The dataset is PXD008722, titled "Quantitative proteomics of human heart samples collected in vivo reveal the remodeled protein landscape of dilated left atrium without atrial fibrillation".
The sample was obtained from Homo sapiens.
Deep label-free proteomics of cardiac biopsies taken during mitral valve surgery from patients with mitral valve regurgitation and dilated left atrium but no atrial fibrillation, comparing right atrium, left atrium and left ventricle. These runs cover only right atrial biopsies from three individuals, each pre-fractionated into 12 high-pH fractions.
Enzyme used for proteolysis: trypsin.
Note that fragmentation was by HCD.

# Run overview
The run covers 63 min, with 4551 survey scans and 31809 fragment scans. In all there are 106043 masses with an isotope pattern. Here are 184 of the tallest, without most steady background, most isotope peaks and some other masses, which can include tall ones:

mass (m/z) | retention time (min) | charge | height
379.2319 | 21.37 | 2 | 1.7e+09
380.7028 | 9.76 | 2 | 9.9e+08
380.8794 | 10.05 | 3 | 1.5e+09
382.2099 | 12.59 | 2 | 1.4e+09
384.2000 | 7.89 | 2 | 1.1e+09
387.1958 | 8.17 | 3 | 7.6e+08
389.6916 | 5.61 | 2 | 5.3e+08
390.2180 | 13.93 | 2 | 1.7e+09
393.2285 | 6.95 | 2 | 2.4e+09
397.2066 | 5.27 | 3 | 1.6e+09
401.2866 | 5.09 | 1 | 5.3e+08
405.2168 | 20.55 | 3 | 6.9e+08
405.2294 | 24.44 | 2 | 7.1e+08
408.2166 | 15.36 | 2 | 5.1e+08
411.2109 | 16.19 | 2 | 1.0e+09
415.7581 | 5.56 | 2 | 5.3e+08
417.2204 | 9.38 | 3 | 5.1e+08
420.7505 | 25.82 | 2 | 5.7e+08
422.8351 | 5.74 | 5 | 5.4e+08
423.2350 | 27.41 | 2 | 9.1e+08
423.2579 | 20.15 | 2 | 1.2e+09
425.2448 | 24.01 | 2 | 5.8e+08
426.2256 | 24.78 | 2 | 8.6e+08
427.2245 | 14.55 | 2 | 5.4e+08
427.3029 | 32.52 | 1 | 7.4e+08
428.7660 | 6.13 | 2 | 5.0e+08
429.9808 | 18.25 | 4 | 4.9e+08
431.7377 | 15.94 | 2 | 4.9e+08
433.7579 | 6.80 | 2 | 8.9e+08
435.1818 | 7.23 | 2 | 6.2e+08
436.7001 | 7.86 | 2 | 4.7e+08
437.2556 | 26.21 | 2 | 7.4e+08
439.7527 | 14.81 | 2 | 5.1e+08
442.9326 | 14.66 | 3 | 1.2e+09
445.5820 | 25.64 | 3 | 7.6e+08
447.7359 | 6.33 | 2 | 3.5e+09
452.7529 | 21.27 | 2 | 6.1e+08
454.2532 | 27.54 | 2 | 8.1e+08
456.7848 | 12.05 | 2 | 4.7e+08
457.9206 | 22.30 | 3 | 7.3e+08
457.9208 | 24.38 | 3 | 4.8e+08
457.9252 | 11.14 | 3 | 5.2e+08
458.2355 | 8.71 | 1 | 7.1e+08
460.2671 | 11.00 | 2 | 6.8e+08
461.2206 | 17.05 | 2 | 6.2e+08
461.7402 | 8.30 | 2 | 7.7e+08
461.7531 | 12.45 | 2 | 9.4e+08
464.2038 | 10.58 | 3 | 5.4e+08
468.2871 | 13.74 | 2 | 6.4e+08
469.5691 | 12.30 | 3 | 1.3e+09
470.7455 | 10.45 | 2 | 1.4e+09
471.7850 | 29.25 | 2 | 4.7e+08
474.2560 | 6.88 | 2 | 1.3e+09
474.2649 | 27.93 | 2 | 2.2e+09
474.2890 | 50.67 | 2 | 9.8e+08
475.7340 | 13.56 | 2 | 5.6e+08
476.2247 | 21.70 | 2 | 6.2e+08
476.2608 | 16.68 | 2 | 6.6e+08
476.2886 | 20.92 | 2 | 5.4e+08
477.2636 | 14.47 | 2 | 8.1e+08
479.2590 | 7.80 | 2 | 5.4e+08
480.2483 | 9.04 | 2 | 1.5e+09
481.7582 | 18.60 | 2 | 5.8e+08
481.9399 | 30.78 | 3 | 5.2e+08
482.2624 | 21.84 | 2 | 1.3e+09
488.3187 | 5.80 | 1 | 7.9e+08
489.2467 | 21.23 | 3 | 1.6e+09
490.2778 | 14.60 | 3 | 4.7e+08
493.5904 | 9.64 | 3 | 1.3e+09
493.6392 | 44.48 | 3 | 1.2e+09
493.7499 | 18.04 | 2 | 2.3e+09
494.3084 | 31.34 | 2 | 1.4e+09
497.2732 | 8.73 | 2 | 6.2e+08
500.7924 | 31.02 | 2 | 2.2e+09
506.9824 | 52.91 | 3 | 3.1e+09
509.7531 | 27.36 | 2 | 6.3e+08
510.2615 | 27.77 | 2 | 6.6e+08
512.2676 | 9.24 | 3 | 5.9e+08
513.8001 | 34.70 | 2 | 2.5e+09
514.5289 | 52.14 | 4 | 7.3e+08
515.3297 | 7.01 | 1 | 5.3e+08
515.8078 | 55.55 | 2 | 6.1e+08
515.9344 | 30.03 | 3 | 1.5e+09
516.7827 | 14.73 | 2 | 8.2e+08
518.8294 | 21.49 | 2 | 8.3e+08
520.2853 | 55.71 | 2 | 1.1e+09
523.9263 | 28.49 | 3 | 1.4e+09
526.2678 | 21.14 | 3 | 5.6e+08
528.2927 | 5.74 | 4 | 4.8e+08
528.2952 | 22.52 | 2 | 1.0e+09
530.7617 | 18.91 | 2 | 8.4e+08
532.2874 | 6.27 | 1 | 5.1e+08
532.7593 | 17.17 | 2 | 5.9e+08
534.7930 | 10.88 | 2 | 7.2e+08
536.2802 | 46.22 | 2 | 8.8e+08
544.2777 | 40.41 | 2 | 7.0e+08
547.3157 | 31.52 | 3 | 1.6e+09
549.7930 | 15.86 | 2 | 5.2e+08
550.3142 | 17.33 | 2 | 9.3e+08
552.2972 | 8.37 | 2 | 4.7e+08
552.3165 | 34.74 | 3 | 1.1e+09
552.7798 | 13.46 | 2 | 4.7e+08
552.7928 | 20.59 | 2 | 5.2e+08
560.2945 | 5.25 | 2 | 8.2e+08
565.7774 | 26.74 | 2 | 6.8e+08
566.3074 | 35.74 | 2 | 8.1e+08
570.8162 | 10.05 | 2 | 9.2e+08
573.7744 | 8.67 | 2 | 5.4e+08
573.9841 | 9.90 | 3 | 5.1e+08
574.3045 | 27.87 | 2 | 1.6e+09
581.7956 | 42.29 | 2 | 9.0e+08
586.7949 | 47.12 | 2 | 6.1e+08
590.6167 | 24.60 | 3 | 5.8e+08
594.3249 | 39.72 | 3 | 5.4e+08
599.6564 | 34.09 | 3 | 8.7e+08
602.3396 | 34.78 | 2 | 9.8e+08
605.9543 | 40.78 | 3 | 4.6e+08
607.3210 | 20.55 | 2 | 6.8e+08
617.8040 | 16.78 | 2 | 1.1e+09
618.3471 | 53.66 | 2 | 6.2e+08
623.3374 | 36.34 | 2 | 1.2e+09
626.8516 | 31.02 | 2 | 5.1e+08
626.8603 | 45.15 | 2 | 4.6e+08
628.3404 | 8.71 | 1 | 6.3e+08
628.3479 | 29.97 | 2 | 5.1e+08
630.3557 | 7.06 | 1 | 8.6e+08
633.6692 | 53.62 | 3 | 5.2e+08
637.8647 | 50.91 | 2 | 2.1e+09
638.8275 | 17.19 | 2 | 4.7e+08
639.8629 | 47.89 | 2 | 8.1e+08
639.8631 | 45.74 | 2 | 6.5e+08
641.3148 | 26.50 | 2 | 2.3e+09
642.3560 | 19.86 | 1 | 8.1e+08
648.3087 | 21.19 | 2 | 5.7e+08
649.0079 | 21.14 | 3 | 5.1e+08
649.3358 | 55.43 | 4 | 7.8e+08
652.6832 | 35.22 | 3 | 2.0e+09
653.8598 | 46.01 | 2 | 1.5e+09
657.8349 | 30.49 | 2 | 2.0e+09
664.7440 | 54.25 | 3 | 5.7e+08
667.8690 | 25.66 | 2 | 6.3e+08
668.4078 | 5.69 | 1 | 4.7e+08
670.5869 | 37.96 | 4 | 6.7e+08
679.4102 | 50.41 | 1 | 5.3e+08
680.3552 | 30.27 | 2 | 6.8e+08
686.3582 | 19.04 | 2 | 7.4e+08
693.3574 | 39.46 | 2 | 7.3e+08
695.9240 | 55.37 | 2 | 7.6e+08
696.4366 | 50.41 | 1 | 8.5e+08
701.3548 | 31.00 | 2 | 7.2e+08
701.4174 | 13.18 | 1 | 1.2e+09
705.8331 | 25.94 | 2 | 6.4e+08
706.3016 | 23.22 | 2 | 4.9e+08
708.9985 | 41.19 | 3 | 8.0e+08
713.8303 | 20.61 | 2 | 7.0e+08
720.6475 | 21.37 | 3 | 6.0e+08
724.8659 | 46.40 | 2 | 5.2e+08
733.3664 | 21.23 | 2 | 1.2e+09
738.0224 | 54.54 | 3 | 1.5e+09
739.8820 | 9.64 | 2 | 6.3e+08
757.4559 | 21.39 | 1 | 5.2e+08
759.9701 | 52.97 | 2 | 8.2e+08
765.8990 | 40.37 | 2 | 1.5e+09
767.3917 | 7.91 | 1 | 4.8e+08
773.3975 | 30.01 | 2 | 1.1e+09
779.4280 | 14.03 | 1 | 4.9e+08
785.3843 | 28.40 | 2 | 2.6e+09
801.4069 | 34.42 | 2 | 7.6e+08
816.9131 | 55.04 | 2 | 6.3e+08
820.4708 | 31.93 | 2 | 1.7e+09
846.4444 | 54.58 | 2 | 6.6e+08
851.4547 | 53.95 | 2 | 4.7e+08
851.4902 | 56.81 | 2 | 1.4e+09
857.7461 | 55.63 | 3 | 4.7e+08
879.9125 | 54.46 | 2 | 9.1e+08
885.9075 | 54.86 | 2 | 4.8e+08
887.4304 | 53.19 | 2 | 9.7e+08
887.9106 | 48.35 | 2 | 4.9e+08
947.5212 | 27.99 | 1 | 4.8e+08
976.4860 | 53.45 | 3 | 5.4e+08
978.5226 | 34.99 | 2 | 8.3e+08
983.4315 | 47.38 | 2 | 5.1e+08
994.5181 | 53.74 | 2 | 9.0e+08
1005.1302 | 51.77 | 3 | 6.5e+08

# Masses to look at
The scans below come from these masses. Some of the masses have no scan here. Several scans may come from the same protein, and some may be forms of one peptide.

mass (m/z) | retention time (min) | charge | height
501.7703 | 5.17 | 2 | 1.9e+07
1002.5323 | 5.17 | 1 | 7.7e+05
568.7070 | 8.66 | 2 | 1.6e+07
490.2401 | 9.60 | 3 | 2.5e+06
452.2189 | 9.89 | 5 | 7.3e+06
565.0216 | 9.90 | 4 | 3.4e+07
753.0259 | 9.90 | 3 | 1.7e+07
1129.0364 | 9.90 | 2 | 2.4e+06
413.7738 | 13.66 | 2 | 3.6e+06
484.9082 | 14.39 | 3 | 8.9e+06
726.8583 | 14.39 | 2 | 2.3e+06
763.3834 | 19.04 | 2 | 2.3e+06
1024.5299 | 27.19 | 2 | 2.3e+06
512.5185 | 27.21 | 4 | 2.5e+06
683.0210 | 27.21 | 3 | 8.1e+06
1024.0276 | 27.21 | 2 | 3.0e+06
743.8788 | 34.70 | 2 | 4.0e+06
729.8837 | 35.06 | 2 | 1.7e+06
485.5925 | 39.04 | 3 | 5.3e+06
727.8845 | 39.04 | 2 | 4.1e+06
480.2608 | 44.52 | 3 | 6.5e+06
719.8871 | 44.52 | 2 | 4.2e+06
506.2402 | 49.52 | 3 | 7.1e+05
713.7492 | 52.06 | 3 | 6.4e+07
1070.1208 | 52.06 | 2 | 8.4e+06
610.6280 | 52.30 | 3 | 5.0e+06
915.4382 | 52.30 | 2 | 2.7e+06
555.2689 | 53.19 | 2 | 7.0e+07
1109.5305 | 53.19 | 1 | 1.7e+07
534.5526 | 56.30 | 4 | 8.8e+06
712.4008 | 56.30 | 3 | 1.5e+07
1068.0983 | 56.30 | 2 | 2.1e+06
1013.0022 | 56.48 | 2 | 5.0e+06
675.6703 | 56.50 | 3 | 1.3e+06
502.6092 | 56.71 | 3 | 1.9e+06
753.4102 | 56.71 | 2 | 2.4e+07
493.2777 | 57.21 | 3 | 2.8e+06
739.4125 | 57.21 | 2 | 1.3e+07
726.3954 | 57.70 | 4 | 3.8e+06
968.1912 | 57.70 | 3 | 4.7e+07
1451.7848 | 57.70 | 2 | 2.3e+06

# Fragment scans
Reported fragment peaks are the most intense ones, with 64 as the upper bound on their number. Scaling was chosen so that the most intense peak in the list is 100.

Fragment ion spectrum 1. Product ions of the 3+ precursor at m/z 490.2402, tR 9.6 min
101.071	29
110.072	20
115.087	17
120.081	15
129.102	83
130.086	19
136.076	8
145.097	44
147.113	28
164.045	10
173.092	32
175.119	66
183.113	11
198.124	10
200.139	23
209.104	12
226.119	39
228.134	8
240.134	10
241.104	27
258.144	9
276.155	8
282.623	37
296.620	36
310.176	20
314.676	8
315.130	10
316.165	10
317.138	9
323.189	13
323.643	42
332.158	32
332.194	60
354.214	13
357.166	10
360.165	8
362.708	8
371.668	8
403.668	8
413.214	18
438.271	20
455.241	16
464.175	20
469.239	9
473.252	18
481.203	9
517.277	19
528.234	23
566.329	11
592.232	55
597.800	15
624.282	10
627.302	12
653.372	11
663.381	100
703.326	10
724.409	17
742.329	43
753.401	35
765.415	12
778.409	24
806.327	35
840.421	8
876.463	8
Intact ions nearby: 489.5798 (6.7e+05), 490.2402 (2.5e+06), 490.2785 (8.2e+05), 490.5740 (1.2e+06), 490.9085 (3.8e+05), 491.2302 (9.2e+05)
Assignments:
y5	663.381
y1-H2O	129.102
y5^2	332.194
b4	592.232
b6-CH4SO	742.329
b4^2	296.620
b6	806.327
immonium Q	101.071
y1	147.113
y6	778.409
b4-CH4SO	528.234
y2	310.176
b3	464.175
y3	438.271
y1-NH3	130.086
int(PQKY)	517.277
int(PQK)	354.214
b5-CH4SO	627.302
y4	566.329
b2	317.138
int(DPQK)	469.239
b6^2	403.668
immonium Y	136.076
Top hit: C(cam)RM(ox)QVDPQKYK [99%]
Source protein: Solute carrier family 25 member 3 (SLC25A3, Q00325)

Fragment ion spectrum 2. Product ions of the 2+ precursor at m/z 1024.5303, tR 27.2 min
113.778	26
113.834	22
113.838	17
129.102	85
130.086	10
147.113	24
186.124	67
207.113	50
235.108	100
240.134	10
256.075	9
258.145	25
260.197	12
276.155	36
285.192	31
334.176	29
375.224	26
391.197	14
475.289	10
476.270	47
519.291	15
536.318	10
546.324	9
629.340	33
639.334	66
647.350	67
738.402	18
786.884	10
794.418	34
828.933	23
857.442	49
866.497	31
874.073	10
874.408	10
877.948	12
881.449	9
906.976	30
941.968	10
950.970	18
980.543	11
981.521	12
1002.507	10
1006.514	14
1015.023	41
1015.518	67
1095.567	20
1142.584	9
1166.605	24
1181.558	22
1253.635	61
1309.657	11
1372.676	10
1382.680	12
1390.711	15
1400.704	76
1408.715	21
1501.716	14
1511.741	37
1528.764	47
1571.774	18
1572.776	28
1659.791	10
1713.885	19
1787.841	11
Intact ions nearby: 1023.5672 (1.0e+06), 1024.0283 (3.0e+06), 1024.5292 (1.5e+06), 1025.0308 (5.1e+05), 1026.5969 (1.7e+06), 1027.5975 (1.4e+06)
Assignments:
b2	235.108
y1-H2O	129.102
y12	1400.704
b6	647.350
parent-NH3^2	1015.518
int(GK)	186.124
y5	639.334
y11	1253.635
a2	207.113
y15^2	857.442
y13	1528.764
y4	476.270
parent-H2O^2	1015.023
y13-NH3	1511.741
y2	276.155
b7	794.418
b6-H2O	629.340
int(VGK)	285.192
y7	866.497
y16^2	906.976
b3	334.176
b14 isotope	1572.776
y3	375.224
y2-H2O	258.145
y10	1166.605
y1	147.113
y14^2	828.933
b11	1181.558
b13	1408.715
y9	1095.567
y15	1713.885
b17^2	950.970
b14	1571.774
y6	738.402
b13-H2O	1390.711
b5	519.291
b4	391.197
b16-NH3^2	877.948
y8	981.521
b12	1309.657
y1-NH3	130.086
b17-H2O^2	941.968
b8	881.449
Top hit: SFVGKQFSANDKVYTVEK with an M+1 precursor [99%]
Source protein: Phosphoglucomutase-1 (PGM1, P36871)

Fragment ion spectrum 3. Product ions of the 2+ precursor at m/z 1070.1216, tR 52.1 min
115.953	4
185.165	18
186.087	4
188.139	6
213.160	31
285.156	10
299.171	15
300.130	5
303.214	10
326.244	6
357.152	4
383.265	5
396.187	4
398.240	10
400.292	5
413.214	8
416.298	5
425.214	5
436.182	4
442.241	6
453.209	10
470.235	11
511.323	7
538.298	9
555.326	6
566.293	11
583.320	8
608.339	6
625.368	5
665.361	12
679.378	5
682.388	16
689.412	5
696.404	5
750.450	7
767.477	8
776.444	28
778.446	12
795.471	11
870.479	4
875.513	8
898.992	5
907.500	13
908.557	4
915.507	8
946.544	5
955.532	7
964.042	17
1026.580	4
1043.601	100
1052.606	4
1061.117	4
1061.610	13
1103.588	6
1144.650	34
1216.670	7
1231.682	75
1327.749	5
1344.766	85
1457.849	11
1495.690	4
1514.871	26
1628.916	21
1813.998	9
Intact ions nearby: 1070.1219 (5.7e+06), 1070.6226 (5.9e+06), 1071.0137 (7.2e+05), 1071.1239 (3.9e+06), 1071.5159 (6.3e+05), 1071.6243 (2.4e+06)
Assignments:
y9	1043.601
y12	1344.766
y11	1231.682
y10	1144.650
b2	213.160
y6	776.444
y14	1514.871
y15	1628.916
a2	185.165
y18^2	964.042
b7	682.388
int(IGQ)	299.171
y17^2	907.500
parent-NH3^2	1061.610
b8-NH3	778.446
b7-NH3	665.361
y13	1457.849
b8	795.471
int(VIGQ)	398.240
int(NGI)	285.156
y2	303.214
y17	1813.998
int(IGQN)	413.214
y7	875.513
a8	767.477
y18-NH3^2	955.532
b5	511.323
b6-NH3	608.339
b3	326.244
int(GQN)	300.130
y5	689.412
b6	625.368
y8	946.544
y3	416.298
b4	383.265
y12-NH3	1327.749
y17-NH3^2	898.992
y9-NH3	1026.580
b9	908.557
y16-NH3^2	870.479
int(GQNG)	357.152
int(GQ)	186.087
parent-H2O^2	1061.117
Top hit: LVIGQNGILSTPAVSC(cam)IIRK [99%]
Source protein: Phosphoglucomutase-1 (PGM1, P36871)

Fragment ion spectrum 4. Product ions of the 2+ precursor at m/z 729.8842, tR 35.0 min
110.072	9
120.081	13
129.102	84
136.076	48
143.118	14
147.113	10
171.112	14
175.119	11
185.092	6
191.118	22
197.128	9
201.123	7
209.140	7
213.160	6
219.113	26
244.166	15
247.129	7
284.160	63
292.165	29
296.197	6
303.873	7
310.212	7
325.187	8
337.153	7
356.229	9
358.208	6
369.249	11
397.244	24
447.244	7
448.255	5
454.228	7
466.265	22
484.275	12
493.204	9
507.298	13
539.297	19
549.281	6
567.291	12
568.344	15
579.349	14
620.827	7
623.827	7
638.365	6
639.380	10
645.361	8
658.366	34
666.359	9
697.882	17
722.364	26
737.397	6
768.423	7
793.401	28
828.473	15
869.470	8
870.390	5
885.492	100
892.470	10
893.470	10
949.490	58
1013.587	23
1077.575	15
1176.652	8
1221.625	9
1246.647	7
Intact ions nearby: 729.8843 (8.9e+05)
Assignments:
y8-CH4SO	885.492
y8	949.490
immonium Y	136.076
y5-CH4SO	658.366
y6	793.401
y5	722.364
b2	219.113
y9-CH4SO	1013.587
a2	191.118
y9^2	539.297
parent-CH4SO^2	697.882
y7-CH4SO	828.473
y9-CH4SO^2	507.298
immonium F	120.081
b5	567.291
y1	175.119
y7 isotope	893.470
y7	892.470
b6	666.359
int(KGVA)	356.229
y10-CH4SO	1176.652
int(GVAP)	325.187
y10^2	620.827
a6	638.365
b7	737.397
b5-H2O	549.281
int(YKGV)	448.255
Top hit: AFYKGVAPLW(kyn)M(ox)R [85%]
Source protein: Solute carrier family 25 member 3 (SLC25A3, Q00325)

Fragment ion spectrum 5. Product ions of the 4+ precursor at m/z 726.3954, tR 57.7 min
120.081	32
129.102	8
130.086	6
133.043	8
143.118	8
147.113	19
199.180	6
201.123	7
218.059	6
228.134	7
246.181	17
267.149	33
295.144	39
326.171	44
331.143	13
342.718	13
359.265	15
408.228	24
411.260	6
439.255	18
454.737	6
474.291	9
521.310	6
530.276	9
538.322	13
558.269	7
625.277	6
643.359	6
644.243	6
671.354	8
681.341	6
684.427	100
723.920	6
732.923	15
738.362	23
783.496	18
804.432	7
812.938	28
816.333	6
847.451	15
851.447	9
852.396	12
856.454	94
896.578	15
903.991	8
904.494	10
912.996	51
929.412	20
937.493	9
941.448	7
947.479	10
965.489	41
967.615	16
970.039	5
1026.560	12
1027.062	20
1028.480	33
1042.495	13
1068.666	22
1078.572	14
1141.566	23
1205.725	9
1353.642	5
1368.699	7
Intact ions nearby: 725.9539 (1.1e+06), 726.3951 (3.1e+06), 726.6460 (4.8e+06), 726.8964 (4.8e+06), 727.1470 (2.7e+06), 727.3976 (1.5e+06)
Assignments:
y6	684.427
y16^2	856.454
y17^2	912.996
int(PLD)	326.171
b9	965.489
b2	295.144
a2	267.149
immonium F	120.081
y15^2	812.938
b3	408.228
b6	738.362
y10	1068.666
y20^2 isotope	1027.062
y1	147.113
y7	783.496
int(PLDL)	439.255
y2	246.181
y9	967.615
y14^2	732.923
y8	896.578
y3	359.265
y16-H2O^2	847.451
b10	1078.572
y6^2	342.718
int(PLDLV)	538.322
int(LC(cam)G)	331.143
y20^2	1026.560
y17-H2O^2 isotope	904.494
b9-H2O	947.479
y4	474.291
a9	937.493
b7	851.447
y11	1205.725
y17-H2O^2	903.991
immonium C(cam)	133.043
y1-H2O	129.102
int(GLG)	228.134
y15-NH3^2	804.432
int(IS)	201.123
int(C(cam)G)	218.059
b5	681.341
y1-NH3	130.086
b4	521.310
y14-H2O^2	723.920
Top hit: FFILC(cam)GLGGIISC(cam)GTTHTALVPLDLVK [99%]
Source protein: Solute carrier family 25 member 3 (SLC25A3, Q00325)

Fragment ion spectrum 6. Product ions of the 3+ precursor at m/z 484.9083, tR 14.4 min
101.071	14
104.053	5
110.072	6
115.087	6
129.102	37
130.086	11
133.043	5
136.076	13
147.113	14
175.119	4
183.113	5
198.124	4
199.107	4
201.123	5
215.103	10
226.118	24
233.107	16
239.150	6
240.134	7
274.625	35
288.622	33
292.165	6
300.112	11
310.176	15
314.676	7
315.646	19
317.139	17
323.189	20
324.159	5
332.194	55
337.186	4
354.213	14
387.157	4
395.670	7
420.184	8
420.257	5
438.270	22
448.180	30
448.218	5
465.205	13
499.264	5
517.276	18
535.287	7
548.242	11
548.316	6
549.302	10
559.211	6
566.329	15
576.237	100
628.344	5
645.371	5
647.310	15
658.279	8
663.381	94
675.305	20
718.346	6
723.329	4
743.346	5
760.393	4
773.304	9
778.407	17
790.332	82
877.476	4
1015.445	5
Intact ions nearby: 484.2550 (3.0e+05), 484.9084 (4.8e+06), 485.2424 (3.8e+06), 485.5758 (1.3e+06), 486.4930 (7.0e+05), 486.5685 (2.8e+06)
Compared with scan 1, the neutral mass is about 16.00 Da lighter. Shared peaks include that scan's b2, y1, y2, y3, y4, y5, y5^2 and y6. Moved by the same mass, divided by the ion's charge: that scan's b3 to 448.180, b4 to 576.237, b4^2 to 288.622, b6 to 790.332, b6^2 to 395.670.
Assignments:
b4	576.237
y5	663.381
b6	790.332
y5^2	332.194
y1-H2O	129.102
b4^2	288.622
b3	448.180
int(PQ)	226.118
y3	438.270
b5	675.305
int(PQKY)	517.276
y6	778.407
b2	317.139
a5	647.310
y2	310.176
y4	566.329
y1	147.113
immonium Q	101.071
int(PQK)	354.213
immonium Y	136.076
y1-NH3	130.086
a4	548.242
b2-NH3	300.112
int(VD)	215.103
y4-NH3	549.302
b6-NH3	773.304
b5-NH3	658.279
a3	420.184
b6^2	395.670
y2-H2O	292.165
y4-H2O	548.316
b4-NH3	559.211
immonium M	104.053
y3-H2O	420.257
a1	133.043
b8	1015.445
b6-NH3^2	387.157
y7	877.476
y6-H2O	760.393
int(PQ-CO)	198.124
Top hit: C(cam)RMQVDPQKYK [99%]
Source protein: Solute carrier family 25 member 3 (SLC25A3, Q00325)

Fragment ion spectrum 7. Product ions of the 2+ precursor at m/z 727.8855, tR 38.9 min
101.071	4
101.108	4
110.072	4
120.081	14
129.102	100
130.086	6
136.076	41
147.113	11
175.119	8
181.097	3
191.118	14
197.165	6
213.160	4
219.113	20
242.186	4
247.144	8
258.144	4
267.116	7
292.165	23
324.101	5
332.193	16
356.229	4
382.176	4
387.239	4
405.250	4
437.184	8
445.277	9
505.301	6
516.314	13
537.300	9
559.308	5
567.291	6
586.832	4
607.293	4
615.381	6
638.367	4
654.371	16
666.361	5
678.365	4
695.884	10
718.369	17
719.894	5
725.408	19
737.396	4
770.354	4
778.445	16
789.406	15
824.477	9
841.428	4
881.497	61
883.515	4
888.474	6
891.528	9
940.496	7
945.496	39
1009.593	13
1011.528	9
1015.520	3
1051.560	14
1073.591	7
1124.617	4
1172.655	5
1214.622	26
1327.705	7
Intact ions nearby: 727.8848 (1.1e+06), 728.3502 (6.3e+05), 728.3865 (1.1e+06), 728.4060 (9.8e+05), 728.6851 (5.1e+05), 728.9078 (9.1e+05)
Against scan 4, the neutral mass is about 4.00 Da lighter. Recurring here: scan 4's b2, b5, b6, b7 and y1. Shifted by that mass, divided by the ion's charge: scan 4's y5 to 718.369, y6 to 789.406, y7 to 888.474, y8 to 945.496, y9^2 to 537.300.
Assignments:
y8-CH4SO	881.497
immonium Y	136.076
y8	945.496
b2	219.113
y6-CH4SO	725.408
y5	718.369
y5-CH4SO	654.371
y6	789.406
a2	191.118
immonium F	120.081
y9-CH4SO	1009.593
parent-CH4SO^2	695.884
y9^2	537.300
y7-CH4SO	824.477
y1	175.119
y9	1073.591
y9-CH4SO^2	505.301
b5	567.291
y7	888.474
y10-CH4SO	1172.655
b6	666.361
int(KGVA)	356.229
b7	737.396
immonium K	101.108
a6	638.367
b3	382.176
Top hit: AFYKGVAPLWM(ox)R [99%]
Source protein: Solute carrier family 25 member 3 (SLC25A3, Q00325)
Probably co-isolated: KLYC(cam)IYVAIGQK [z=2] - y1 147.113, b2 242.186, y3 332.193, b3 405.250, y4 445.277, y5 516.314, y6 615.381, b5 678.365, y7 778.445, b6 841.428, y8 891.528, b7 940.496, b8 1011.528, y9 1051.560, b9 1124.617, y10 1214.622, y11 1327.705

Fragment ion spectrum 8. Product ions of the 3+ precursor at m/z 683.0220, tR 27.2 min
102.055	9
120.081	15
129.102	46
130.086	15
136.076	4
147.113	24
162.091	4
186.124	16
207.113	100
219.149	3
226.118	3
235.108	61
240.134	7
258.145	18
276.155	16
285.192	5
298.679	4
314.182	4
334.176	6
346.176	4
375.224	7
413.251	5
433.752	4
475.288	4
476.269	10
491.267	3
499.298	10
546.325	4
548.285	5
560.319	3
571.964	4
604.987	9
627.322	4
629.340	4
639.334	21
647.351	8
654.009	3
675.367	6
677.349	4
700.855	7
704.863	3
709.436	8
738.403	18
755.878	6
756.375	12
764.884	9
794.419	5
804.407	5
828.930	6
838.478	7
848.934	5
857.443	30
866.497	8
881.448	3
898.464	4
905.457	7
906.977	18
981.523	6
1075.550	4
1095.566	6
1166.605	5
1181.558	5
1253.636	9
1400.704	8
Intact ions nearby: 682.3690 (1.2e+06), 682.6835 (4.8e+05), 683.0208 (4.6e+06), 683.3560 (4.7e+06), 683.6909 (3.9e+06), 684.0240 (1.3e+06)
Assignments:
a2	207.113
b2	235.108
y1-H2O	129.102
y15^2	857.443
y1	147.113
y5	639.334
y16^2	906.977
y2-H2O	258.145
y6	738.403
y2	276.155
int(GK)	186.124
immonium F	120.081
y1-NH3	130.086
y13-NH3^2	756.375
y4	476.269
immonium E	102.055
y16^3	604.987
y13^2	764.884
y11	1253.636
b6	647.351
y7	866.497
y12	1400.704
y3	375.224
y12^2	700.855
y14^2	828.930
y8	981.523
y9	1095.566
b3	334.176
y13-H2O^2	755.878
int(VGKQ)	413.251
y15-NH3^2	848.934
int(VGK)	285.192
b7	794.419
y10	1166.605
y9^2	548.285
b11	1181.558
immonium Y	136.076
y7^2	433.752
b6-H2O	629.340
y15^3	571.964
parent-NH3^3	677.349
y11^2	627.322
y16-NH3^2	898.464
int(GKQ)	314.182
y17^3	654.009
b13^2	704.863
b8	881.448
y8^2	491.267
Top hit: SFVGKQFSANDKVYTVEK [99%]
Source protein: Phosphoglucomutase-1 (PGM1, P36871)

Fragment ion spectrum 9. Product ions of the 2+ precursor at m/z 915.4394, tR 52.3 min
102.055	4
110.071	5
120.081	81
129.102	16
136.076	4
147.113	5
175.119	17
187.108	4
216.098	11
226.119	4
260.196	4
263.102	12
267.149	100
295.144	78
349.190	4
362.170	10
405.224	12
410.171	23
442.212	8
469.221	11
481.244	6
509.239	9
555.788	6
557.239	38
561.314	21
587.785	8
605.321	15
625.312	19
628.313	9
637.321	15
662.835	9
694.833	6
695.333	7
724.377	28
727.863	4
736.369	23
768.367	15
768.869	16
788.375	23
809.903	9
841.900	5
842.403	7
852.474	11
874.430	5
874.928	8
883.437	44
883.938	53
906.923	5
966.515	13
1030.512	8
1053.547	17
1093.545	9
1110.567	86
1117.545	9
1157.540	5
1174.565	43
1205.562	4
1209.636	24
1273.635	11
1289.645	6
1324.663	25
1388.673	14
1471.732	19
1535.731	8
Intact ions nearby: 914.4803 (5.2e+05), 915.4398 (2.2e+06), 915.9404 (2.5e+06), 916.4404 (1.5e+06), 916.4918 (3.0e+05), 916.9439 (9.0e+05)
Assignments:
a2	267.149
y10-CH4SO	1110.567
immonium F	120.081
b2	295.144
parent-CH4SO^2 isotope	883.938
parent-CH4SO^2	883.437
y10	1174.565
b4	557.239
y6-CH4SO	724.377
y12-CH4SO	1324.663
y11-CH4SO	1209.636
y6	788.375
y13-CH4SO^2	736.369
int(FFD)	410.171
y5-CH4SO	561.314
y13-CH4SO	1471.732
y5	625.312
y9-CH4SO	1053.547
y1	175.119
y13^2 isotope	768.869
y11-CH4SO^2	605.321
y11^2	637.321
y13^2	768.367
y12	1388.673
y8-CH4SO	966.515
y3-CH4SO	405.224
int(FD)	263.102
y11	1273.635
y7-CH4SO	852.474
y3	469.221
int(FDV)	362.170
y14-CH4SO^2	809.903
y11-H2O^2	628.313
int(FFDV)	509.239
y12-CH4SO^2	662.835
y9	1117.545
y13	1535.731
b3	442.212
y8	1030.512
y10^2	587.785
y14^2 isotope	842.403
y12^2 isotope	695.333
y10-CH4SO^2	555.788
y12^2	694.833
y10-NH3	1157.540
parent-NH3^2	906.923
y14^2	841.900
immonium Y	136.076
b10	1205.562
Top hit: FFFDVGSNKYGVFM(ox)R [99%]
Source protein: Transcriptional activator protein Pur-alpha (PURA, Q00577)

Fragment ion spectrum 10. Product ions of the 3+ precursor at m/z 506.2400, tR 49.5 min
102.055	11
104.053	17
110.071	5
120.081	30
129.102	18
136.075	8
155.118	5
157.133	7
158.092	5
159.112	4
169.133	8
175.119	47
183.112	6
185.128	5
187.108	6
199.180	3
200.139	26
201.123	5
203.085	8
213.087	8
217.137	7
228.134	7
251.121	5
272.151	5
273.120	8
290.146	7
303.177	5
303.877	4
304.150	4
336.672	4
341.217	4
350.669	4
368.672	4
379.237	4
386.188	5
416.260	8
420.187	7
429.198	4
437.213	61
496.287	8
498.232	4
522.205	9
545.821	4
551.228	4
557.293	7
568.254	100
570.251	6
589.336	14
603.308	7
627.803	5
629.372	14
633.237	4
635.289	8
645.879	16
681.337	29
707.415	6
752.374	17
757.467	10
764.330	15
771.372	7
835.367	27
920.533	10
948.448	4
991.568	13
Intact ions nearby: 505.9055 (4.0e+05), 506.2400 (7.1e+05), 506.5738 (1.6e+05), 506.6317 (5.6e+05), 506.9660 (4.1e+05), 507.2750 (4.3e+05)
Assignments:
y4	568.254
y3	437.213
y1	175.119
immonium F	120.081
y5	681.337
b7	835.367
y6	752.374
immonium M	104.053
b6	764.330
immonium E	102.055
b4	522.205
b5	635.289
y2-NH3	273.120
int(AL-CO)	157.133
b7-CH4SO	771.372
y3-NH3	420.187
y2	290.146
int(AL)	185.128
y1-NH3	158.092
b8	948.448
y4-NH3	551.228
int(DLEA)	429.198
Top hit: MM(ox)KDLEALMFDR with an M+1 precursor [55%]; or M(ox)MKDLEALMFDR with an M+1 precursor [45%]
Positional isomers that this scan does not fully resolve.
Source protein: Phosphoglucomutase-1 (PGM1, P36871)

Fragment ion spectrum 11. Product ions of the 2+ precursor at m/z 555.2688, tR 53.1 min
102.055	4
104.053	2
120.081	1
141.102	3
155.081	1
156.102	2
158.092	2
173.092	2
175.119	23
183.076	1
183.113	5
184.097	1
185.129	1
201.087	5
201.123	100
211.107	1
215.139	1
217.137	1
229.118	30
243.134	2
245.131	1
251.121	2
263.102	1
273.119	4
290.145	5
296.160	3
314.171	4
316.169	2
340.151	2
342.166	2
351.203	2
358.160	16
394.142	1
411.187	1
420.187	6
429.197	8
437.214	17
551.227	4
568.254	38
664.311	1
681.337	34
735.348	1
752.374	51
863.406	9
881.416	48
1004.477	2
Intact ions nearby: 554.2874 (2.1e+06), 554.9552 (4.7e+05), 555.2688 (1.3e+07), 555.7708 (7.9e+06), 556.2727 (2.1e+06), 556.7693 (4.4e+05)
Assignments:
a2	201.123
y6	752.374
y7	881.416
y4	568.254
y5	681.337
b2	229.118
y1	175.119
y3	437.214
b3	358.160
y7-H2O	863.406
b4	429.197
y3-NH3	420.187
y2	290.145
int(EA)	201.087
y2-NH3	273.119
y4-NH3	551.227
immonium E	102.055
int(LEA)	314.171
int(LEA-H2O)	296.160
int(EA-CO)	173.092
y1-NH3	158.092
b3-H2O	340.151
int(LE)	243.134
immonium M	104.053
int(ALM)	316.169
b4-H2O	411.187
int(AL)	185.129
int(LM)	245.131
y5-NH3	664.311
int(LE-CO)	215.139
b2-H2O	211.107
y6-NH3	735.348
int(MFD)	394.142
int(EA-H2O)	183.076
int(FD)	263.102
int(LM-CO)	217.137
immonium F	120.081
Top hit: DLEALMFDR [99%]
Source protein: Phosphoglucomutase-1 (PGM1, P36871)

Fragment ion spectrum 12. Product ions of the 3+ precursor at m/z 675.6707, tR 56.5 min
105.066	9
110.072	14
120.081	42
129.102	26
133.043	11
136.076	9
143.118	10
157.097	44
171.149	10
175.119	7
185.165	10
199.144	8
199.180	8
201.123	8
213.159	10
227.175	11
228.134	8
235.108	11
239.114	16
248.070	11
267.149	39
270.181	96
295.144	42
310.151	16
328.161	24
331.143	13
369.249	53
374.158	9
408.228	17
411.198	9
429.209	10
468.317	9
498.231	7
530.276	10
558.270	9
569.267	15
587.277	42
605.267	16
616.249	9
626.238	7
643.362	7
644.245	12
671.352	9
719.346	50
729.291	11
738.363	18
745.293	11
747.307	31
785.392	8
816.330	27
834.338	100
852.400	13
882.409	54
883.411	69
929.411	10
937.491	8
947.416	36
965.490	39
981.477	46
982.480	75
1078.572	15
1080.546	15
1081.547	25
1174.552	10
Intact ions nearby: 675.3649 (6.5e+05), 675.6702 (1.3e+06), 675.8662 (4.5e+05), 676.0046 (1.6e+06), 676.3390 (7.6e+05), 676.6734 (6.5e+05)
Compared with scan 5, the neutral mass is about 877.56 Da lighter. The peaks in common include scan 5's b2, b3, b6, b9 and b10. Moved by the same mass, divided by the ion's charge: that scan's y11 to 328.161 (y3 here), y15^2 to 374.158 (y7^2 here).
Assignments:
y8	834.338
b2	295.144
y6	587.277
immonium F	120.081
a2	267.149
b9	965.490
y9	947.416
y7	747.307
y8-H2O	816.330
y3	328.161
b6	738.363
b3	408.228
y3-H2O	310.151
int(TH)	239.114
b10	1078.572
y6-H2O	569.267
immonium H	110.072
int(LC(cam)G)	331.143
immonium C(cam)	133.043
int(SC(cam))	248.070
y7-H2O	729.291
int(IL)	227.175
y4	429.209
y9-H2O	929.411
y12	1174.552
y4-H2O	411.198
y7^2	374.158
int(IL-CO)	199.180
a9	937.491
int(GLG)	228.134
int(IS)	201.123
Top hit: FFILC(cam)GLGGIISC(cam)GTTHTA [99%]
Source protein: Solute carrier family 25 member 3 (SLC25A3, Q00325)

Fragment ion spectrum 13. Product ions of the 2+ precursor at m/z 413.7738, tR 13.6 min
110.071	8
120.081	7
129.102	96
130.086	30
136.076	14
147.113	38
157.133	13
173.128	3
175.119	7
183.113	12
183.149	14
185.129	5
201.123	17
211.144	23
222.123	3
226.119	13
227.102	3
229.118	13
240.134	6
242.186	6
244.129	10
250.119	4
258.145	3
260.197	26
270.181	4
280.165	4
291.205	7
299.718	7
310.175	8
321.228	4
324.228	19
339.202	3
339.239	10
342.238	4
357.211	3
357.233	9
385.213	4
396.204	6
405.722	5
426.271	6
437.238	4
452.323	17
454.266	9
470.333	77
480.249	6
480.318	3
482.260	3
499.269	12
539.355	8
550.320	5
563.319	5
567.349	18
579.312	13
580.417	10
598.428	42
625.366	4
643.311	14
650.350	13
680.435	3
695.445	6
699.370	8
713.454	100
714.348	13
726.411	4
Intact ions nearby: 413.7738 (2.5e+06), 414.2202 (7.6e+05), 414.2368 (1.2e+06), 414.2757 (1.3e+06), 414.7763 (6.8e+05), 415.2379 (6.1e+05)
Assignments:
y6	713.454
y1-H2O	129.102
y4	470.333
y5	598.428
y1	147.113
y1-NH3	130.086
y2	260.197
int(PI)	211.144
int(PIL)	324.228
b5	567.349
a2	201.123
y4-H2O	452.323
int(PI-CO)	183.149
b2	229.118
int(DK)	244.129
int(KPI)	339.239
b4	454.266
y6^2	357.233
a5	539.355
y5-NH3^2	291.205
y5^2	299.718
y6-H2O	695.445
y2-H2O	242.186
a4	426.271
b5-NH3	550.320
b4-NH3	437.238
b3-H2O	339.202
b6	680.435
b3	357.211
Top hit: IDKPILK [80%]

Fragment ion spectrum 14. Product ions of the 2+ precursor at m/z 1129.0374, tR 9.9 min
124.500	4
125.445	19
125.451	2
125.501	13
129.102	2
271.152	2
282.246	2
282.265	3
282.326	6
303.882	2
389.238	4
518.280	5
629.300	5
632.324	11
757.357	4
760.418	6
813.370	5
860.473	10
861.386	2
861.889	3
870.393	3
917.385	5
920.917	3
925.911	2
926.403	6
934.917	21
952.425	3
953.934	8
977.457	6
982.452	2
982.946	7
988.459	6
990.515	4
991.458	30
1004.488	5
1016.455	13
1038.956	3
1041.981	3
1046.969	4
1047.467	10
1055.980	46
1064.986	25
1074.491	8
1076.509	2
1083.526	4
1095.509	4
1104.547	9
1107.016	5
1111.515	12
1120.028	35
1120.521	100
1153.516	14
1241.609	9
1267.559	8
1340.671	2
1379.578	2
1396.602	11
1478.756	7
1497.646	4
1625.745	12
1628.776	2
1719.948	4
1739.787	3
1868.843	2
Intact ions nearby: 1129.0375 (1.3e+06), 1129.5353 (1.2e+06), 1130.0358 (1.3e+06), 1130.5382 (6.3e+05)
Assignments:
parent-NH3^2	1120.521
b17^2	1055.980
parent-H2O^2	1120.028
b16^2	991.458
b15^2	934.917
b9	1153.516
b8	1016.455
b13	1625.745
y5	632.324
b11	1396.602
b17-NH3^2	1047.467
y10	1241.609
y9	1104.547
b10	1267.559
b16-NH3^2	982.946
y6	760.418
a8	988.459
b15-NH3^2	926.403
b5	629.300
y4	518.280
b7	917.385
b13^2	813.370
y8	990.515
b12	1497.646
b17-H2O^2	1046.969
b6	757.357
y3	389.238
b14^2	870.393
b14	1739.787
b14-NH3^2	861.889
b14-H2O^2	861.386
y11	1340.671
b2	271.152
y13	1628.776
y1-H2O	129.102
b16-H2O^2	982.452
b15-H2O^2	925.911
b15	1868.843
b11-NH3	1379.578
Top hit: NRTQEQC(cam)VHNETKNELEK [99%]
Source protein: Dynamin-like GTPase OPA1, mitochondrial (OPA1, O60313)

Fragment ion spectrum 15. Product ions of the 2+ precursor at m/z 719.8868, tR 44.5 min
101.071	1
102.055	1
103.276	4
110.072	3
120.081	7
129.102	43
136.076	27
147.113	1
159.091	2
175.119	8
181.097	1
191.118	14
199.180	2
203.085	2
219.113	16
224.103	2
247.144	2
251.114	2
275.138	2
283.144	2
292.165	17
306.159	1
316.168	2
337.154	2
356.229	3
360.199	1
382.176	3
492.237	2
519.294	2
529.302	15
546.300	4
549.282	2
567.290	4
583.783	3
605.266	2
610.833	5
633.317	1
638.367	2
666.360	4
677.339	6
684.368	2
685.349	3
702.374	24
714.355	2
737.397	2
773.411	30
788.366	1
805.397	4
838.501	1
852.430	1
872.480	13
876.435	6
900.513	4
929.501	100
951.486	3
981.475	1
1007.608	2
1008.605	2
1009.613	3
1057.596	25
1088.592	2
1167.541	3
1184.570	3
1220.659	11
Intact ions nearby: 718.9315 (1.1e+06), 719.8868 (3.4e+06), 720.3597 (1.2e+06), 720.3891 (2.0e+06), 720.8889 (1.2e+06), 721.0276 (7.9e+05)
Against scan 7, the neutral mass is about 16.00 Da lighter. Recurring here: that scan's b2, b3, b5, b6, b7 and y1. Shifted by that mass: scan 7's y5 to 702.374, y6 to 773.411, y7 to 872.480, y8 to 929.501, y9 to 1057.596.
Assignments:
y8	929.501
y6	773.411
immonium Y	136.076
y9	1057.596
y5	702.374
int(YK)	292.165
b2	219.113
y9^2	529.302
a2	191.118
y7	872.480
y10	1220.659
y1	175.119
immonium F	120.081
y10^2	610.833
b6	666.360
b5	567.290
b3	382.176
int(KGVA)	356.229
y5-NH3	685.349
y3	492.237
b7	737.397
y11^2	684.368
b5-H2O	549.282
a6	638.367
immonium W	159.091
y2	306.159
b7-H2O^2	360.199
Top hit: AFYKGVAPLWMR [99%]
Source protein: Solute carrier family 25 member 3 (SLC25A3, Q00325)

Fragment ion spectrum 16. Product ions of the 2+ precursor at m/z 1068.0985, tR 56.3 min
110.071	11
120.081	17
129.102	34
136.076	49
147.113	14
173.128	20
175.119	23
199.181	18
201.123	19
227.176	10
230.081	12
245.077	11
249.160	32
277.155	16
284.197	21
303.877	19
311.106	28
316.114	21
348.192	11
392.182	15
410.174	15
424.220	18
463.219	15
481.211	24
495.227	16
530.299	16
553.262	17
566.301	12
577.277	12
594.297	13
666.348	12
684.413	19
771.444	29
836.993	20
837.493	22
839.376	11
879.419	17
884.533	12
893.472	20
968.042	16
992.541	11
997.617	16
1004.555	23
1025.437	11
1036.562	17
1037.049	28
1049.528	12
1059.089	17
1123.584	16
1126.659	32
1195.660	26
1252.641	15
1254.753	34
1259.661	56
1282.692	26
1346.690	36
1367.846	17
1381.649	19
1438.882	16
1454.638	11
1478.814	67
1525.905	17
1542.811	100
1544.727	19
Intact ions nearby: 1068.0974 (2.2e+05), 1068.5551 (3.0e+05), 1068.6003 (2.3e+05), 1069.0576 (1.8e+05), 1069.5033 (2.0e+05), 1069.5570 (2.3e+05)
Assignments:
y11	1254.753
y1-H2O	129.102
y10	1126.659
y7	771.444
y15^2 isotope	837.493
a2	173.128
y15^2	836.993
b2	201.123
y6	684.413
immonium F	120.081
y12	1367.846
parent-H2O^2	1059.089
y14	1525.905
y17^2	968.042
y13	1438.882
y9	997.617
int(FDF)	410.174
b4	463.219
y1	147.113
y8	884.533
b3	348.192
Top hit: SIFDFSALKELLSGPNRLK [99%]
Source protein: Phosphoglucomutase-1 (PGM1, P36871)
Probably co-isolated: VAIYM(ox)PVSPLAVAAM(ox)LAC(cam)AR [z=2] - y1 175.119, b3 284.197, b5 594.297, y8 879.419, y10 1049.528, y12 1259.661, y13 1346.690, y15 1542.811

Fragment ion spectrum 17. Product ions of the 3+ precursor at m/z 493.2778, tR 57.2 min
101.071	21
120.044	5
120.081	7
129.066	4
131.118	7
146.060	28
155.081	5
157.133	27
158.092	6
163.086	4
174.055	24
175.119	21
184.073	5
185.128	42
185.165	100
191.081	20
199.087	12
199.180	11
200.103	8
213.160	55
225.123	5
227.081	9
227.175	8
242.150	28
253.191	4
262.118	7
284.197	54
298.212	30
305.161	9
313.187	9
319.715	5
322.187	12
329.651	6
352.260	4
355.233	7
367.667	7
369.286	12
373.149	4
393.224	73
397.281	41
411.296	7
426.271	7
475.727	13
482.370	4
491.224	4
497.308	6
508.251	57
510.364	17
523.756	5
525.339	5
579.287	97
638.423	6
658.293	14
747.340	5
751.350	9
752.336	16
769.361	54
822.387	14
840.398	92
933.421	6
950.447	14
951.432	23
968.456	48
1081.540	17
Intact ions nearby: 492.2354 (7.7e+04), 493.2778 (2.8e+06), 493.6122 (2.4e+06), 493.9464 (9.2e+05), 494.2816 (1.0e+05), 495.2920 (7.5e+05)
Assignments:
a2	185.165
y5	579.287
y7	840.398
y3	393.224
y4	508.251
b2	213.160
y6	769.361
b3	284.197
y8	968.456
int(LA)	185.128
b4	397.281
int(LAL)	298.212
int(IQ)	242.150
int(LA-CO)	157.133
y8-NH3	951.432
y1	175.119
immonium Q	101.071
y9	1081.540
b5	510.364
y6-NH3	752.336
y7-H2O	822.387
y8-H2O	950.447
y8-H2O^2	475.727
a4	369.286
y2	322.187
int(LI-CO)	199.180
y2-NH3	305.161
int(IQA)	313.187
y6-H2O	751.350
int(LI)	227.175
int(QA)	200.103
immonium F	120.081
int(AW(kyn))	262.118
int(LIQ)	355.233
int(LALI)	411.296
int(ALIQ)	426.271
y1-NH3	158.092
b6	638.423
a5	482.370
y4-NH3	491.224
Top hit: VLALIQAW(kyn)ADAFR [90%]
Source protein: Isoform 5 of TOM1-like protein 2 (TOM1L2, Q6ZVM7-5) (or a close relative)

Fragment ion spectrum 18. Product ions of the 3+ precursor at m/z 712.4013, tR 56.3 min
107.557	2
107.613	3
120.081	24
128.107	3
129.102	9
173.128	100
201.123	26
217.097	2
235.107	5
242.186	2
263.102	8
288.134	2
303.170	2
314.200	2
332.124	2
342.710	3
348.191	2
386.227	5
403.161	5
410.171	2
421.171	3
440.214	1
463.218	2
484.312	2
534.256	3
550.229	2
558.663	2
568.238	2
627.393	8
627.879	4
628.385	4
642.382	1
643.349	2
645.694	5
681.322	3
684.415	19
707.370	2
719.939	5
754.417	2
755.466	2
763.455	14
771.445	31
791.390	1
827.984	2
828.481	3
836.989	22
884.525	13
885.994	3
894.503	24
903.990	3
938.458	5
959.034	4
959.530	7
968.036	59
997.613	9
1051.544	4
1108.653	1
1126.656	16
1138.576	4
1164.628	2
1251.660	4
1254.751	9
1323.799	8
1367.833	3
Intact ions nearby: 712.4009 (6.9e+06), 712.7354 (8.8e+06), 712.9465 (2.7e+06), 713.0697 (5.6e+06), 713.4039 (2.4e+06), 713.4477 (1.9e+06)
Same neutral mass as scan 16, in a different charge state and at about the same time. Recurring here: scan 16's y7, y8, y9, y10, y11, y12, y15^2 and y17^2.
Assignments:
a2	173.128
y17^2	968.036
y7	771.445
b2	201.123
immonium F	120.081
y16^2	894.503
y15^2	836.989
y6	684.415
y10	1126.656
y14^2	763.455
y8	884.525
y11	1254.751
y9	997.613
y1-H2O	129.102
y5	627.393
int(FD)	263.102
y17-NH3^2	959.530
y13^2	719.939
int(FS)	235.107
y7^2	386.227
y17^3	645.694
y11^2 isotope	628.385
y17-H2O^2	959.034
y11^2	627.879
b10	1138.576
b11	1251.660
y12	1367.833
y15-NH3^2	828.481
y16-NH3^2	885.994
y6^2	342.710
int(DFSA)	421.171
y2-H2O	242.186
b4	463.218
y5^2	314.200
y7-NH3	754.417
y15-H2O^2	827.984
int(FDF)	410.171
b3	348.191
int(FS-H2O)	217.097
int(LKEL)	484.312
y10-H2O	1108.653
Top hit: SIFDFSALKELLSGPNRLK [99%]
Source protein: Phosphoglucomutase-1 (PGM1, P36871)

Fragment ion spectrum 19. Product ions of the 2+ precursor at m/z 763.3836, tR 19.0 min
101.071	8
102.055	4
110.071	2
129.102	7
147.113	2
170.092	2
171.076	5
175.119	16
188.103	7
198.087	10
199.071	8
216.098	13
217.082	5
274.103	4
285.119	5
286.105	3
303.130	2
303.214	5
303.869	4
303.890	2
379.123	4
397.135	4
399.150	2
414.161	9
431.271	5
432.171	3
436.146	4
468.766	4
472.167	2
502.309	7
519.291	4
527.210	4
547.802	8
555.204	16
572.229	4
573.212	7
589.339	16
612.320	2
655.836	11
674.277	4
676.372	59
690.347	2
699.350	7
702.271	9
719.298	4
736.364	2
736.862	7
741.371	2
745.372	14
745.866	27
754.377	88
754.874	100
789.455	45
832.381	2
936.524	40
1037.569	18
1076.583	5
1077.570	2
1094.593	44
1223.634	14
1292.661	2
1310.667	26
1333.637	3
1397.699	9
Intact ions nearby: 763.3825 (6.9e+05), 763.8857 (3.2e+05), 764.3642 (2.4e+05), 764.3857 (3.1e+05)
Assignments:
parent-NH3^2	754.874
parent-H2O^2	754.377
y6	676.372
y7	789.455
y10	1094.593
y8	936.524
y12	1310.667
y9	1037.569
y1	175.119
y5	589.339
y11	1223.634
b2	216.098
y12^2	655.836
b2-H2O	198.087
y13	1397.699
b4-H2O	414.161
y10^2	547.802
b2-NH3	199.071
a1	101.071
b6-NH3	573.212
y13^2	699.350
y4	502.309
a2	188.103
y2	303.214
b3-H2O	285.119
int(SE)	217.082
y3	431.271
y10-H2O	1076.583
y8^2	468.766
immonium E	102.055
int(SEG)	274.103
y9^2	519.291
b7-H2O	719.298
b6-H2O	572.229
b13-H2O	1333.637
b4	432.171
b3-NH3	286.105
y12-H2O	1292.661
y13-H2O^2	690.347
b3	303.130
y10-NH3	1077.570
b5-NH3	472.167
b8-H2O	832.381
y11^2	612.320
Top hit: QSSEGTFLSSAQKR [99%]
Source protein: Isoform 5 of TOM1-like protein 2 (TOM1L2, Q6ZVM7-5)

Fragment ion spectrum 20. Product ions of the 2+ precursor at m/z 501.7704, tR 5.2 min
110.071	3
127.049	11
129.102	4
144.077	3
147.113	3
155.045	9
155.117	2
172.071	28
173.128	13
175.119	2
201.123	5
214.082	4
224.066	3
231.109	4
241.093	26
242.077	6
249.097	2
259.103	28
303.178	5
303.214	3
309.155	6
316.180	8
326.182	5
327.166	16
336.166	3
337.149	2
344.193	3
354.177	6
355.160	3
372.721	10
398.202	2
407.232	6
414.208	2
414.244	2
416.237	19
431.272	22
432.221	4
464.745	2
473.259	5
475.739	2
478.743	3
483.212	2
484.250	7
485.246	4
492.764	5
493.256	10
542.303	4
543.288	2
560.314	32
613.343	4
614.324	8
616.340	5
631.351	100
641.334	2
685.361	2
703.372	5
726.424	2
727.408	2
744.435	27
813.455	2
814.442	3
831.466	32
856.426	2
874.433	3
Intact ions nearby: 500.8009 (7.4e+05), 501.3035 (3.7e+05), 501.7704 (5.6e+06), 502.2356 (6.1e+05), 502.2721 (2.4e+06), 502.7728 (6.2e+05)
Assignments:
y5	631.351
y4	560.314
y7	831.466
b2	172.071
b3	259.103
y6	744.435
b3-H2O	241.093
y3	431.272
y7^2	416.237
int(SL-CO)	173.128
parent-NH3^2	493.256
y6^2	372.721
b2-NH3	155.045
y5^2	316.180
y5-NH3	614.324
b3-NH3	242.077
b4-H2O	354.177
y7-H2O^2	407.232
y8^2	473.259
int(SL)	201.123
parent-H2O^2	492.764
y1-H2O	129.102
a3	231.109
y5-H2O	613.343
y4-H2O	542.303
int(AEQR)	485.246
y2	303.214
b4-NH3	355.160
y7-NH3	814.442
y1	147.113
a2	144.077
y6-NH3	727.408
y4-NH3	543.288
y8-NH3^2	464.745
y3-NH3	414.244
y7-H2O	813.455
int(EQR)	414.208
b8	856.426
y6-H2O	726.424
Top hit: GNSLAEQRK [99%]
Source protein: Isoform 5 of TOM1-like protein 2 (TOM1L2, Q6ZVM7-5) (or a close relative)

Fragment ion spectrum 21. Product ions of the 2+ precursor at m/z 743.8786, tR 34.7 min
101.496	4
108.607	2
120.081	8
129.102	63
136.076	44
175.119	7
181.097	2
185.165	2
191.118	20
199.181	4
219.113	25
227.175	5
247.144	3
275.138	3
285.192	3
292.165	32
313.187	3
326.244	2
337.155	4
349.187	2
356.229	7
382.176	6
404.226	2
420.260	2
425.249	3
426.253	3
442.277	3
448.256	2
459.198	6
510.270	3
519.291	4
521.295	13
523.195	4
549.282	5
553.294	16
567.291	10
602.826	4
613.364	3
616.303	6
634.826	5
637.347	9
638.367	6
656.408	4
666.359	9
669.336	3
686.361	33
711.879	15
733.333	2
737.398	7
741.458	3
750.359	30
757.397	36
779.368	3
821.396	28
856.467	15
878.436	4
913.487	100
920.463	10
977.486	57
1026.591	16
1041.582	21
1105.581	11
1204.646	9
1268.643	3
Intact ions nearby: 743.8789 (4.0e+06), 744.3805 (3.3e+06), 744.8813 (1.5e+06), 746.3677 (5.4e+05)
Against scan 7, this peptide measures about 31.99 Da heavier. Shared peaks include scan 7's b2, b3, b5, b6, b7 and y1. Shifted by that mass: that scan's y5 to 750.359, y6 to 821.396, y7 to 920.463, y8 to 977.486, y9 to 1105.581.
Assignments:
y8-CH4SO	913.487
y8	977.486
immonium Y	136.076
y6-CH4SO	757.397
y5-CH4SO	686.361
y5	750.359
y6	821.396
b2	219.113
y9-CH4SO	1041.582
a2	191.118
y9^2	553.294
parent-CH4SO^2	711.879
y7-CH4SO	856.467
y9-CH4SO^2	521.295
y9	1105.581
b5	567.291
y7	920.463
b6	666.359
y10-CH4SO	1204.646
immonium F	120.081
y1	175.119
int(KGVA)	356.229
b7	737.398
b3	382.176
a6	638.367
y10^2	634.826
b5-H2O	549.282
y10-CH4SO^2	602.826
y3-NH3	523.195
y10	1268.643
b4	510.270
int(KGV)	285.192
y5-NH3	733.333
int(YKG)	349.187
int(YKGV)	448.256
Top hit: AFYKGVAPLW(diox)M(ox)R [90%]
Source protein: Solute carrier family 25 member 3 (SLC25A3, Q00325)

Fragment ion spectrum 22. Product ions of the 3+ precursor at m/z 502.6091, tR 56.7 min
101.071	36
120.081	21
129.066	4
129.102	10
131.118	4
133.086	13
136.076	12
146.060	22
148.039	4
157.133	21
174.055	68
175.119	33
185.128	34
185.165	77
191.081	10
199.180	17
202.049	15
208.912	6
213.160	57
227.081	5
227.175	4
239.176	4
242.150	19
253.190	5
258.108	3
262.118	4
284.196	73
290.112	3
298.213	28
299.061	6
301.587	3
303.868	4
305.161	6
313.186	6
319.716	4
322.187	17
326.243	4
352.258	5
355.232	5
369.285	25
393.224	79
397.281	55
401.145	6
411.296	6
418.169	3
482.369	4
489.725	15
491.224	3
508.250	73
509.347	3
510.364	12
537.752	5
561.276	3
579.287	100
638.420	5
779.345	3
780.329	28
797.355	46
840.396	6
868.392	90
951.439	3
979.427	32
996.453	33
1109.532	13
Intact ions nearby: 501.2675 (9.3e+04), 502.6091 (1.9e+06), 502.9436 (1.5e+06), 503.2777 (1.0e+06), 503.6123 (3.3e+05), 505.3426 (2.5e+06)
Against scan 17, the neutral mass is about 27.99 Da heavier. The peaks in common include scan 17's b4, b5, b6, y1, y2, y3, y4 and y5. Moved by the same mass: that scan's y6 to 797.355, y7 to 868.392, y8 to 996.453, y9 to 1109.532.
Assignments:
y5	579.287
y7	868.392
y3	393.224
a2	185.165
b3	284.196
y4	508.250
b2	213.160
b4	397.281
y6	797.355
immonium Q	101.071
int(LA)	185.128
y1	175.119
y8	996.453
y8-NH3	979.427
int(LAL)	298.213
y6-NH3	780.329
a4	369.285
immonium F	120.081
int(LA-CO)	157.133
int(IQ)	242.150
int(LI-CO)	199.180
y2	322.187
y8-H2O^2	489.725
y9	1109.532
b5	510.364
y2-NH3	305.161
int(LALI)	411.296
int(IQA)	313.186
int(LIQ)	355.232
b6	638.420
int(AW(diox)-CO)	262.118
a5	482.369
int(LI)	227.175
y4-NH3	491.224
int(AW(diox))	290.112
y5-H2O	561.276
int(ADA)	258.108
int(QAW(diox))	418.169
y6-H2O	779.345
Top hit: VLALIQAW(diox)ADAFR [90%]
Source protein: Isoform 5 of TOM1-like protein 2 (TOM1L2, Q6ZVM7-5) (or a close relative)

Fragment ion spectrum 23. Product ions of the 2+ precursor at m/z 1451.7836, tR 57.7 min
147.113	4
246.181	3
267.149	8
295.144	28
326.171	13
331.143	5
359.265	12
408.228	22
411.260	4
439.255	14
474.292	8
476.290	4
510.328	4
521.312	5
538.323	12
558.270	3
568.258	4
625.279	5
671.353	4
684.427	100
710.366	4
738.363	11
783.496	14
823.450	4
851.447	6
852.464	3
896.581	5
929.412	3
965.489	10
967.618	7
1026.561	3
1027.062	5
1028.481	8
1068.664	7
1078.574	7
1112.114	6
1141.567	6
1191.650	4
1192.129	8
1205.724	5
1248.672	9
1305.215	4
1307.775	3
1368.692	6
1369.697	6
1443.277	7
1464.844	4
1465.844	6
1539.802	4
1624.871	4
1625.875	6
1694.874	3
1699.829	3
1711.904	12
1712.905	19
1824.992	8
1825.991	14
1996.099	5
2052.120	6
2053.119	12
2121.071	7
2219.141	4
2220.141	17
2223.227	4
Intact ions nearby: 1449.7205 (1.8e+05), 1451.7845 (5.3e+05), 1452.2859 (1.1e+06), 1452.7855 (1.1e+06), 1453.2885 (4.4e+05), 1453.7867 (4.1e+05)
Same neutral mass as scan 5, in a different charge state and at about the same time. Shared peaks include scan 5's y4, y6, y7, y8, y9, y10, y11 and y20^2.
Assignments:
y6	684.427
b2	295.144
b3	408.228
y16 isotope	1712.905
int(PLDL)	439.255
y7	783.496
y17 isotope	1825.991
int(PLD)	326.171
y20 isotope	2053.119
y3	359.265
y16	1711.904
int(PLDLV)	538.323
b6	738.363
b9	965.489
y4	474.292
y17	1824.992
a2	267.149
b10	1078.574
y9	967.618
parent-NH3^2	1443.277
y10	1068.664
b7	851.447
y14 isotope	1465.844
y15 isotope	1625.875
y20	2052.120
b4	521.312
y20^2 isotope	1027.062
y8	896.581
y11	1205.724
int(LC(cam)G)	331.143
a7	823.450
y1	147.113
b21	2219.141
y14	1464.844
y15	1624.871
a6	710.366
b11	1191.650
y2	246.181
y16-NH3	1694.874
y20^2	1026.561
Top hit: FFILC(cam)GLGGIISC(cam)GTTHTALVPLDLVK [99%]
Source protein: Solute carrier family 25 member 3 (SLC25A3, Q00325)

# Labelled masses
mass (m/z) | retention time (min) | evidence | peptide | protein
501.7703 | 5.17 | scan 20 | GNSLAEQRK | TOM1L2 (or a close relative)
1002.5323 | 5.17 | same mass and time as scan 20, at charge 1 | GNSLAEQRK | TOM1L2 (or a close relative)
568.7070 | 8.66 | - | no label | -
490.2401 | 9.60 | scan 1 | C(cam)RM(ox)QVDPQKYK | SLC25A3
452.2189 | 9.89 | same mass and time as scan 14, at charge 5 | NRTQEQC(cam)VHNETKNELEK | OPA1
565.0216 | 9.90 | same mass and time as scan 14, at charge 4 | NRTQEQC(cam)VHNETKNELEK | OPA1
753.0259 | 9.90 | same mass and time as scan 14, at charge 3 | NRTQEQC(cam)VHNETKNELEK | OPA1
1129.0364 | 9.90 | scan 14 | NRTQEQC(cam)VHNETKNELEK | OPA1
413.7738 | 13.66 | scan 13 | IDKPILK (uncertain) | -
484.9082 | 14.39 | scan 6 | C(cam)RMQVDPQKYK | SLC25A3
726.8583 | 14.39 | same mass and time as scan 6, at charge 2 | C(cam)RMQVDPQKYK | SLC25A3
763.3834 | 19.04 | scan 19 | QSSEGTFLSSAQKR | TOM1L2
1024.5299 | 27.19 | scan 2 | SFVGKQFSANDKVYTVEK with an M+1 precursor | PGM1
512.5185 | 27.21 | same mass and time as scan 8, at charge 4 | SFVGKQFSANDKVYTVEK | PGM1
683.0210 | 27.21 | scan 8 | SFVGKQFSANDKVYTVEK | PGM1
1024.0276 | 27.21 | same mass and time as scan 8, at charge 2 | SFVGKQFSANDKVYTVEK | PGM1
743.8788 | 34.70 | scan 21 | AFYKGVAPLW(diox)M(ox)R | SLC25A3
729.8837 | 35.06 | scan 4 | AFYKGVAPLW(kyn)M(ox)R | SLC25A3
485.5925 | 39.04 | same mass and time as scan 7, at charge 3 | AFYKGVAPLWM(ox)R | SLC25A3
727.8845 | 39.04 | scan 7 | AFYKGVAPLWM(ox)R | SLC25A3
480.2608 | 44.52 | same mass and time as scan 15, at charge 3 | AFYKGVAPLWMR | SLC25A3
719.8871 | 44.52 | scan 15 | AFYKGVAPLWMR | SLC25A3
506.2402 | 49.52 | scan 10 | MM(ox)KDLEALMFDR with an M+1 precursor (site uncertain) | PGM1
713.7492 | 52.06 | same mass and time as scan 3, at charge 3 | LVIGQNGILSTPAVSC(cam)IIRK | PGM1
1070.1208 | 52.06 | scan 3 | LVIGQNGILSTPAVSC(cam)IIRK | PGM1
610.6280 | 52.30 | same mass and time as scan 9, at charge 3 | FFFDVGSNKYGVFM(ox)R | PURA
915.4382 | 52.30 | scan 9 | FFFDVGSNKYGVFM(ox)R | PURA
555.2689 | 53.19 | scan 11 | DLEALMFDR | PGM1
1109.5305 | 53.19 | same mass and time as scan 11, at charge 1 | DLEALMFDR | PGM1
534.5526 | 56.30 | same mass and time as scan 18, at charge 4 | SIFDFSALKELLSGPNRLK | PGM1
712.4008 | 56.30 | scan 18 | SIFDFSALKELLSGPNRLK | PGM1
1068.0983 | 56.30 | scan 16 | SIFDFSALKELLSGPNRLK | PGM1
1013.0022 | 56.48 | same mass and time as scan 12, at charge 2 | FFILC(cam)GLGGIISC(cam)GTTHTA | SLC25A3
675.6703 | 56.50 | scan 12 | FFILC(cam)GLGGIISC(cam)GTTHTA | SLC25A3
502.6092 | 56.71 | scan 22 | VLALIQAW(diox)ADAFR | TOM1L2 (or a close relative)
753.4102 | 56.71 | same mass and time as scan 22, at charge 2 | VLALIQAW(diox)ADAFR | TOM1L2 (or a close relative)
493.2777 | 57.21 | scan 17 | VLALIQAW(kyn)ADAFR | TOM1L2 (or a close relative)
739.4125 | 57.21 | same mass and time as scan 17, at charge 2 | VLALIQAW(kyn)ADAFR | TOM1L2 (or a close relative)
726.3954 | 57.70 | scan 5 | FFILC(cam)GLGGIISC(cam)GTTHTALVPLDLVK | SLC25A3
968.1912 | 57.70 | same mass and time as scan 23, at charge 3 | FFILC(cam)GLGGIISC(cam)GTTHTALVPLDLVK | SLC25A3
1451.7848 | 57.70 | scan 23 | FFILC(cam)GLGGIISC(cam)GTTHTALVPLDLVK | SLC25A3

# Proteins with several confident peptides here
- Scans 1, 4, 5, 6, 7, 12, 15, 21 and 23: 4 peptides of Solute carrier family 25 member 3 (SLC25A3, Q00325). These scans cover residues 64-101 and 215-226 of its 362 residues.
- Scans 2, 3, 8, 10, 11, 16 and 18: 5 peptides of Phosphoglucomutase-1 (PGM1, P36871). These scans cover residues 86-105, 201-219 and 441-470 of its 562 residues.
- Scans 17, 19, 20 and 22: 3 peptides of Isoform 5 of TOM1-like protein 2 (TOM1L2, Q6ZVM7-5). These scans cover residues 117-129, 339-347 and 369-382 of its 483 residues. 2 of the peptides could also come from a close relative.